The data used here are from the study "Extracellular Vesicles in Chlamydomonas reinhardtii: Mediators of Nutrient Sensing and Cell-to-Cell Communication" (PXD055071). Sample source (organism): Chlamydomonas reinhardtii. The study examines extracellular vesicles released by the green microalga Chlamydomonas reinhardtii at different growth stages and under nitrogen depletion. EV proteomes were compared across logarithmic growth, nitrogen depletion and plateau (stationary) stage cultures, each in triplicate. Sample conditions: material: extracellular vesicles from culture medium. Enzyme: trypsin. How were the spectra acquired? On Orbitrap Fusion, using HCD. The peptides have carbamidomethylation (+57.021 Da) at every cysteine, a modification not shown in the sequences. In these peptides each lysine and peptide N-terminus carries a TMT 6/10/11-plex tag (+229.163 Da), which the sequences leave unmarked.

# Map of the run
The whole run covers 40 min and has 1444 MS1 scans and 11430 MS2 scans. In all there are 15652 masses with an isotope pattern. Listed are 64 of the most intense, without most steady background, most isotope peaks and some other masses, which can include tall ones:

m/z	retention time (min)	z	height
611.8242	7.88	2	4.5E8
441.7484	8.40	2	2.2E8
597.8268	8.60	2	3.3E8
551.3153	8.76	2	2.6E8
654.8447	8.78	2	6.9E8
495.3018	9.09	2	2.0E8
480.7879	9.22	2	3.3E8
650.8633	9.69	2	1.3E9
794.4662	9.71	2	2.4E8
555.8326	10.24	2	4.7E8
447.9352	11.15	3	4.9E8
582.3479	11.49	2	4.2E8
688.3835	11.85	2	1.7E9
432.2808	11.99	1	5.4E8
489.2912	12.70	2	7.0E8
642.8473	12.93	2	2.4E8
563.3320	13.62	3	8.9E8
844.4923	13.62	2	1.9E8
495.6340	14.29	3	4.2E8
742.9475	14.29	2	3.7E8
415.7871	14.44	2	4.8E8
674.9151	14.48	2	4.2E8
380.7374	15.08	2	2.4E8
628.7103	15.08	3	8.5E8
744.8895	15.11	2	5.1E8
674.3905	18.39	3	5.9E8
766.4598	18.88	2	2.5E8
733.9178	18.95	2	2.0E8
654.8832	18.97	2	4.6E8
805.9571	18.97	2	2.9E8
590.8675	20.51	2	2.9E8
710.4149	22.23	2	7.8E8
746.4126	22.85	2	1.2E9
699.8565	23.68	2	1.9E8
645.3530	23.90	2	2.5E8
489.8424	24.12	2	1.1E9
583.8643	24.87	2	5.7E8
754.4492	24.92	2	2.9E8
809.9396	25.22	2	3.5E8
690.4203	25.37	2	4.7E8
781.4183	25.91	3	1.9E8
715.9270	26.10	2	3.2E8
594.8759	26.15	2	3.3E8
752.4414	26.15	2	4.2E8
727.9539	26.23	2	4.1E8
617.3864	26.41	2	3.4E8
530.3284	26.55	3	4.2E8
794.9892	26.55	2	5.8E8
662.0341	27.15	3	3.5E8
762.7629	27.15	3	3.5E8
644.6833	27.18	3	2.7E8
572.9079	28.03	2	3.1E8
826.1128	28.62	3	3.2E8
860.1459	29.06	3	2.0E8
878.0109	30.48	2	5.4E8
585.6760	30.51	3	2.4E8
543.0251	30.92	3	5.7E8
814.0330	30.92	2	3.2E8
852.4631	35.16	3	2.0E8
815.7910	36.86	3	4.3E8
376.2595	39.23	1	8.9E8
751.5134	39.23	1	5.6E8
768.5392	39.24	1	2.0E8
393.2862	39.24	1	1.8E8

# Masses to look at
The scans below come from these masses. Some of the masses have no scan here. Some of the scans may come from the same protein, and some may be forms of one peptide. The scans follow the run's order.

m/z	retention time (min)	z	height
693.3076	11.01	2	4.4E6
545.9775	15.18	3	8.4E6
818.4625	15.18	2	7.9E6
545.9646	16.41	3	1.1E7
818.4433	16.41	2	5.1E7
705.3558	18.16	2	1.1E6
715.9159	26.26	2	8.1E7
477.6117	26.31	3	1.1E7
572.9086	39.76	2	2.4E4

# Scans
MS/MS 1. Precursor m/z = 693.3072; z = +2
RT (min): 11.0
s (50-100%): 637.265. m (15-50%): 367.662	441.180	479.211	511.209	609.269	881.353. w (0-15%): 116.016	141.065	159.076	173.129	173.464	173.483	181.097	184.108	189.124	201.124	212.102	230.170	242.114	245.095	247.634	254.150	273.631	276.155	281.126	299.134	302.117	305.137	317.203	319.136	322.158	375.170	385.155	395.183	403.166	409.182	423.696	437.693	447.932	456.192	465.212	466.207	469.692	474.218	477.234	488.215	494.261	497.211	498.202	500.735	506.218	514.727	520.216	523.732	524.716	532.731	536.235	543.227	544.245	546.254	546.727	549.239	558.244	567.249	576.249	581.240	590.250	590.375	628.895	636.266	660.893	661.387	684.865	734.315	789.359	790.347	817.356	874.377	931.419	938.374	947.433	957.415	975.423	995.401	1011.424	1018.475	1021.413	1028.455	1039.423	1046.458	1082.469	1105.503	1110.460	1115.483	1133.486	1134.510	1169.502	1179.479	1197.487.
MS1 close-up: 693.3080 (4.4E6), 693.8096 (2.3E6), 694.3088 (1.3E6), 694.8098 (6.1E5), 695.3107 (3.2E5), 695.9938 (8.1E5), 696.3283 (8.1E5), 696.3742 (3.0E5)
Fragment matches:
189.124 y2
276.155 y3
317.203 b1
477.234 b2
637.265 b3
734.315 b4
881.353 b5
938.374 b6
1039.423 b7
1110.460 b8
1197.487 b9
817.356 b5-CH4SO
874.377 b6-CH4SO
975.423 b7-CH4SO
1021.413 b7-H2O
1046.458 b8-CH4SO
1179.479 b9-H2O
609.269 a3
1011.424 a7
1082.469 a8
1169.502 a9
302.117 internal PM(ox)G
403.166 internal PM(ox)GT
230.170 cleaved tag
Shortlist:
  SCCPM(ox)GTASLG, 0.99
Protein: Pherophorin domain-containing protein (CHLRE_12g549000v5, A8IYF5)

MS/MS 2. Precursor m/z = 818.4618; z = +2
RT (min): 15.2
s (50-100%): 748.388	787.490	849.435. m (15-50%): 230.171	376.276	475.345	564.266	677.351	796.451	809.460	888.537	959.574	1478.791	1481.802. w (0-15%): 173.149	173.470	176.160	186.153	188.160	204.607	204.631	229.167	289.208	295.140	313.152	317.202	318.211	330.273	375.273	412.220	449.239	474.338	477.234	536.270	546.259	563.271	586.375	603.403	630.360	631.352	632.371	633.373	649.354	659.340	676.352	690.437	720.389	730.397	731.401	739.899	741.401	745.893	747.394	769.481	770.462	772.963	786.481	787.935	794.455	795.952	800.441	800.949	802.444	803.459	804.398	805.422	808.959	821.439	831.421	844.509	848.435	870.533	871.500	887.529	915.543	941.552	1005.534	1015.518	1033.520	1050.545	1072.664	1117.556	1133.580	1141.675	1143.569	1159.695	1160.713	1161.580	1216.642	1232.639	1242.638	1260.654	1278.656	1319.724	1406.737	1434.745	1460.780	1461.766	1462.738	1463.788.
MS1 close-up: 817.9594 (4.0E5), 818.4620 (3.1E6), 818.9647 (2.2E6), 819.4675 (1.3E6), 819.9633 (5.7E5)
Fragment matches:
376.276 y1
475.345 y2
603.403 y3
690.437 y4
787.490 y5
888.537 y6
959.574 y7
1072.664 y8
1159.695 y9
1319.724 y10
317.202 b1
477.234 b2
564.266 b3
677.351 b4
748.388 b5
849.435 b6
1033.520 b8
1161.580 b9
1260.654 b10
586.375 y3-NH3
769.481 y5-H2O
770.462 y5-NH3
870.533 y6-H2O
1141.675 y9-H2O
546.259 b3-H2O
659.340 b4-H2O
831.421 b6-H2O
1015.518 b8-H2O
1143.569 b9-H2O
1242.638 b10-H2O
289.208 a1
449.239 a2
536.270 a3
649.354 a4
720.389 a5
821.439 a6
1133.580 a9
809.460 p-H2O^2+
295.140 internal PSQ-H2O
313.152 internal PSQ
412.220 internal PSQV
230.171 cleaved tag
Shortlist:
  SCSLATPSQVK, 0.99
Protein: Pherophorin domain-containing protein (CHLRE_12g549000v5, A8IYF5)

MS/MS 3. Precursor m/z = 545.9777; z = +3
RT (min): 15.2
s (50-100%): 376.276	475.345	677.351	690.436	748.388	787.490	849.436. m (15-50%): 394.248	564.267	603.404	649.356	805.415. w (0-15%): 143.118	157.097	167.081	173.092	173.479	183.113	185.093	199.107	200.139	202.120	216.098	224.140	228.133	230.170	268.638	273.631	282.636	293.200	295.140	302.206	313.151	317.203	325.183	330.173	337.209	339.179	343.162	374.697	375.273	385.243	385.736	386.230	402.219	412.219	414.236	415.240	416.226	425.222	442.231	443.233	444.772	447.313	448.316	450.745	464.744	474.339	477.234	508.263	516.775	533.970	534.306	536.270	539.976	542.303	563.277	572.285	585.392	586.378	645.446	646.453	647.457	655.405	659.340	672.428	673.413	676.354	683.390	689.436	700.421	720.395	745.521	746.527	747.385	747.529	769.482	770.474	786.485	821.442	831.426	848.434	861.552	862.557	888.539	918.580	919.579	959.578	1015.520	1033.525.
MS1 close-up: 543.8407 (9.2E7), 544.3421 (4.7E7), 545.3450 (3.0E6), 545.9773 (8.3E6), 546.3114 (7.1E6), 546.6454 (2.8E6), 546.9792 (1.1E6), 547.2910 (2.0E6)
The same neutral mass as scan 2, in a different charge state and at about the same time. Shared peaks include scan 2's b8, y1, y2, y3, y4, y5, y6 and y7.
Fragment matches:
376.276 y1
475.345 y2
603.404 y3
302.206 y3^2+
690.436 y4
787.490 y5
394.248 y5^2+
888.539 y6
444.772 y6^2+
959.578 y7
317.203 b1
477.234 b2
564.267 b3
677.351 b4
748.388 b5
849.436 b6
1033.525 b8
585.392 y3-H2O
586.378 y3-NH3
672.428 y4-H2O
673.413 y4-NH3
337.209 y4-NH3^2+
769.482 y5-H2O
385.243 y5-H2O^2+
385.736 y5-NH3^2+
659.340 b4-H2O
831.426 b6-H2O
1015.520 b8-H2O
536.270 a3
649.356 a4
720.395 a5
821.442 a6
539.976 p-H2O^3+
157.097 internal PS-CO
167.081 internal PS-H2O
173.092 internal AT
185.093 internal PS
199.107 internal TP
200.139 internal QV-CO
216.098 internal SQ
228.133 internal QV
295.140 internal PSQ-H2O
313.151 internal PSQ
412.219 internal PSQV
230.170 cleaved tag
Shortlist:
  SCSLATPSQVK, 0.99
Protein: Pherophorin domain-containing protein (CHLRE_12g549000v5, A8IYF5)

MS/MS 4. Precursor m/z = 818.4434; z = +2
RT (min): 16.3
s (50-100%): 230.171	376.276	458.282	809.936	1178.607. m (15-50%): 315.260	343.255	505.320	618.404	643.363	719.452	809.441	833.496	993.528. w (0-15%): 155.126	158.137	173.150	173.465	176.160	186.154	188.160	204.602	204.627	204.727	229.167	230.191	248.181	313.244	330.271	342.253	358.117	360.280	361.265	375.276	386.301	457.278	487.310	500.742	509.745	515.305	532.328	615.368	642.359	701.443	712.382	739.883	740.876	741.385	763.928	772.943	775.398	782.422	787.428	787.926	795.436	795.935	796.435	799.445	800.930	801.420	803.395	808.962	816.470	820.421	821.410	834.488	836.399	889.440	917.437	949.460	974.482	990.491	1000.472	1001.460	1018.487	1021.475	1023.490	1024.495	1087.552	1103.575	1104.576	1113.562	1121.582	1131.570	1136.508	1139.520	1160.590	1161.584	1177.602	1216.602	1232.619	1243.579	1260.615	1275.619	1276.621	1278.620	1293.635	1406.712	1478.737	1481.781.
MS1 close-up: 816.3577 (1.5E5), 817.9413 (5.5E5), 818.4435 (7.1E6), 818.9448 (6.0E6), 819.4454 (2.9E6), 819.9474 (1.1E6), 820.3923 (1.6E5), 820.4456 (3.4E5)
Fragment matches:
376.276 y1
505.320 y2
618.404 y3
719.452 y4
833.496 y5
993.528 y6
1121.582 y7
1178.607 y8
1293.635 y9
343.255 b1
458.282 b2
515.305 b3
643.363 b4
803.395 b5
917.437 b6
1018.487 b7
1131.570 b8
1260.615 b9
701.443 y4-H2O
816.470 y5-NH3
1103.575 y7-H2O
1160.590 y8-H2O
1161.584 y8-NH3
1275.619 y9-H2O
1000.472 b7-H2O
1001.460 b7-NH3
1113.562 b8-H2O
1243.579 b9-NH3
315.260 a1
487.310 a3
615.368 a4
775.398 a5
889.440 a6
990.491 a7
1232.619 a9
809.441 p-H2O^2+
809.936 p-NH3^2+
230.171 cleaved tag
1104.576 y7-H2O isotope
Shortlist:
  LDGQCNTLEK, 0.99
Protein: Pherophorin domain-containing protein (CHLRE_12g549000v5, A8IYF5)

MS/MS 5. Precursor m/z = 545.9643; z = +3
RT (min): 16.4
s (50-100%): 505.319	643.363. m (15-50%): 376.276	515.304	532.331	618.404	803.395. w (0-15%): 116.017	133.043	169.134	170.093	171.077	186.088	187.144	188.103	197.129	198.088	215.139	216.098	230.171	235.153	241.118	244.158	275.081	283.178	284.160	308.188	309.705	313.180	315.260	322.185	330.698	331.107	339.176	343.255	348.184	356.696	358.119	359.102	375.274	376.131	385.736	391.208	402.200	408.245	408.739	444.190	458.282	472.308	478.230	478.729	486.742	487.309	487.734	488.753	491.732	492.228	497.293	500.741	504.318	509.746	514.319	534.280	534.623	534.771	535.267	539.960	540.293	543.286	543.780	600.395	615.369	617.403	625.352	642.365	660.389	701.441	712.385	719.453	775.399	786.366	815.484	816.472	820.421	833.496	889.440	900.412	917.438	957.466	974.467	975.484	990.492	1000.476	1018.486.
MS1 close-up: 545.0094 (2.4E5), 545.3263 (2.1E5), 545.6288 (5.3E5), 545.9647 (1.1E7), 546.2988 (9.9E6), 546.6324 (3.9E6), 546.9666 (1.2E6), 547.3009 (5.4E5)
Same neutral mass as scan 4, in a different charge state and at about the same time. Recurring here: scan 4's b5, b6, b7, y1, y2, y3, y4 and y5.
Fragment matches:
376.276 y1
505.319 y2
618.404 y3
309.705 y3^2+
719.453 y4
833.496 y5
343.255 b1
458.282 b2
515.304 b3
643.363 b4
803.395 b5
917.438 b6
1018.486 b7
244.158 y2-H2O^2+
600.395 y3-H2O
701.441 y4-H2O
815.484 y5-H2O
816.472 y5-NH3
408.245 y5-H2O^2+
408.739 y5-NH3^2+
488.753 y6-NH3^2+
497.293 b3-H2O
625.352 b4-H2O
786.366 b5-NH3
900.412 b6-NH3
1000.476 b7-H2O
315.260 a1
487.309 a3
615.369 a4
775.399 a5
889.440 a6
990.492 a7
539.960 p-H2O^3+
540.293 p-NH3^3+
186.088 internal GQ
187.144 internal TL-CO
188.103 internal NT-CO
197.129 internal TL-H2O
198.088 internal NT-H2O
215.139 internal TL
216.098 internal NT
275.081 internal CN
358.119 internal CNT-H2O
376.131 internal CNT
133.043 imm. C(cam)
230.171 cleaved tag
Shortlist:
  LDGQCNTLEK, 0.99
Protein: Pherophorin domain-containing protein (CHLRE_12g549000v5, A8IYF5)

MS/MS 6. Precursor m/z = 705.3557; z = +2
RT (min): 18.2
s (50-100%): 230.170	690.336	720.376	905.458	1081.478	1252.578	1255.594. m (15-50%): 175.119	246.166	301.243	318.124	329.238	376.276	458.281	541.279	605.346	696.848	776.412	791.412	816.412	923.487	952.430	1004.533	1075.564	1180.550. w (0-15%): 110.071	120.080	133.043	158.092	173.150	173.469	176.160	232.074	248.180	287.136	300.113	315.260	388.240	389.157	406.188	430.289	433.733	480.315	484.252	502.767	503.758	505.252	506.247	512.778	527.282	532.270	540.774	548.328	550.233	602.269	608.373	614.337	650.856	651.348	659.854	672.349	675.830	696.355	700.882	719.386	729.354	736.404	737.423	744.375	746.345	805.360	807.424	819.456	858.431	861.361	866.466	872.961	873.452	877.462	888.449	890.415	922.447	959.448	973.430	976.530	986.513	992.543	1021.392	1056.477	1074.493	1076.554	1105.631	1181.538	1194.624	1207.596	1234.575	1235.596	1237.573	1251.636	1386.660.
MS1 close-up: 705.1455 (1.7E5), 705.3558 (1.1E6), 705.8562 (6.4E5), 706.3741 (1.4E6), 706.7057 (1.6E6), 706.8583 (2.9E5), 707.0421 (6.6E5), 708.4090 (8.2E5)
Fragment matches:
175.119 y1
406.188 y3
505.252 y4
690.336 y6
805.360 y7
952.430 y8
1081.478 y9
329.238 b1
458.281 b2
605.346 b3
720.376 b4
791.412 b5
905.458 b6
1004.533 b7
1075.564 b8
1235.596 b9
158.092 y1-NH3
318.124 y2-NH3
389.157 y3-NH3
602.269 y5-NH3
986.513 b7-H2O
301.243 a1
430.289 a2
877.462 a6
976.530 a7
1207.596 a9
696.355 p-H2O^2+
696.848 p-NH3^2+
232.074 internal AC
120.080 imm. F
133.043 imm. C(cam)
230.170 cleaved tag
Shortlist:
  VEFDANVACR, 0.99
Protein: Pherophorin domain-containing protein (CHLRE_12g549000v5, A8IYF5)

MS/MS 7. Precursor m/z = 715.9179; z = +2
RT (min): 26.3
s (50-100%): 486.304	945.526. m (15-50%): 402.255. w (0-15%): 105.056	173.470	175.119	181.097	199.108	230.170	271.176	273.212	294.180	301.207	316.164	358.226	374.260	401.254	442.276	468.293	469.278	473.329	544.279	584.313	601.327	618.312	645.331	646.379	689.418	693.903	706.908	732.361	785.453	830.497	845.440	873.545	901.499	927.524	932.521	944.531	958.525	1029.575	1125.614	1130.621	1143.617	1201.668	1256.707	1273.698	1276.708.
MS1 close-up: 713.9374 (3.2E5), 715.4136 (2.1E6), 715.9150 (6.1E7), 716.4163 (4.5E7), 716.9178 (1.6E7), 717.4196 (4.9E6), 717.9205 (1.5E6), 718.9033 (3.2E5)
Fragment matches:
175.119 y1
486.304 y4
601.327 y5
785.453 y7
932.521 y8
1029.575 y9
1130.621 y10
301.207 b1
402.255 b2
646.379 b4
830.497 b6
945.526 b7
1143.617 b9
1256.707 b10
271.176 y2-NH3
468.293 y4-H2O
469.278 y4-NH3
1125.614 b9-H2O
273.212 a1
374.260 a2
706.908 p-H2O^2+
181.097 internal TP-H2O
199.108 internal TP
316.164 internal PFA
544.279 internal PFALD
230.170 cleaved tag
Shortlist:
  ATPFALDPTIR, 0.99
Protein: Pherophorin domain-containing protein (CHLRE_12g549000v5, A8IYF5)

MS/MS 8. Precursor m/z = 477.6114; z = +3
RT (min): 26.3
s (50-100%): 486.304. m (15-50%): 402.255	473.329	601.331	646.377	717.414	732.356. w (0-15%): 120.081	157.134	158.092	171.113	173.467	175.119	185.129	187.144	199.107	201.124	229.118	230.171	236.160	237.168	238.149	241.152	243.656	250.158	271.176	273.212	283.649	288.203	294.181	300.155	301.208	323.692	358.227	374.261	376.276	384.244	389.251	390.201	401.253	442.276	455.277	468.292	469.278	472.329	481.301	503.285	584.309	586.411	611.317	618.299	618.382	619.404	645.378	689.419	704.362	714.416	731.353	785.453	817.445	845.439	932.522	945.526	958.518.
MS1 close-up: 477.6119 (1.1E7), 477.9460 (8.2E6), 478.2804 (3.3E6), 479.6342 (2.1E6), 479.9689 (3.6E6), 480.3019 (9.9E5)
The same neutral mass as scan 7, at another charge and at about the same time. Recurring here: scan 7's b2, b4, b7, y1, y4, y5, y7 and y8.
Fragment matches:
175.119 y1
288.203 y2
389.251 y3
486.304 y4
243.656 y4^2+
601.331 y5
714.416 y6
785.453 y7
932.522 y8
301.208 b1
402.255 b2
646.377 b4
717.414 b5
945.526 b7
158.092 y1-NH3
271.176 y2-NH3
468.292 y4-H2O
469.278 y4-NH3
584.309 y5-NH3
384.244 b2-H2O
481.301 b3-H2O
273.212 a1
374.261 a2
618.382 a4
689.419 a5
157.134 internal AL-CO
171.113 internal TP-CO
185.129 internal AL
199.107 internal TP
201.124 internal LD-CO
229.118 internal LD
300.155 internal ALD
120.081 imm. F
230.171 cleaved tag
Shortlist:
  ATPFALDPTIR, 0.99
Protein: Pherophorin domain-containing protein (CHLRE_12g549000v5, A8IYF5)
Looks chimeric with: CIDNLLPK, charge 3, m/z 477.62; its peaks: y1 376.276, y2 473.329, b2 503.285, y3 586.411, b4 732.356, b5 845.439, b6 958.518

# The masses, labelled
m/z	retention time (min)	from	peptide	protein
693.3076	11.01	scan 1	SCCPM(ox)GTASLG	Pherophorin domain-containing protein (A8IYF5)
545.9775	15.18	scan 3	SCSLATPSQVK	Pherophorin domain-containing protein (A8IYF5)
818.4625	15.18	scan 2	SCSLATPSQVK	Pherophorin domain-containing protein (A8IYF5)
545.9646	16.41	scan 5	LDGQCNTLEK	Pherophorin domain-containing protein (A8IYF5)
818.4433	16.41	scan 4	LDGQCNTLEK	Pherophorin domain-containing protein (A8IYF5)
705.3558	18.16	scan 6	VEFDANVACR	Pherophorin domain-containing protein (A8IYF5)
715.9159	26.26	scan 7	ATPFALDPTIR	Pherophorin domain-containing protein (A8IYF5)
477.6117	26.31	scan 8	ATPFALDPTIR	Pherophorin domain-containing protein (A8IYF5)
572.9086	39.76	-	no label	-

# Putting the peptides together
- Scans 1, 2, 3, 4, 5, 6, 7 and 8: 5 peptides of Pherophorin domain-containing protein (CHLRE_12g549000v5, A8IYF5). These scans cover residues 78-87, 141-150, 263-273, 356-366 and 483-493 of its 493 residues.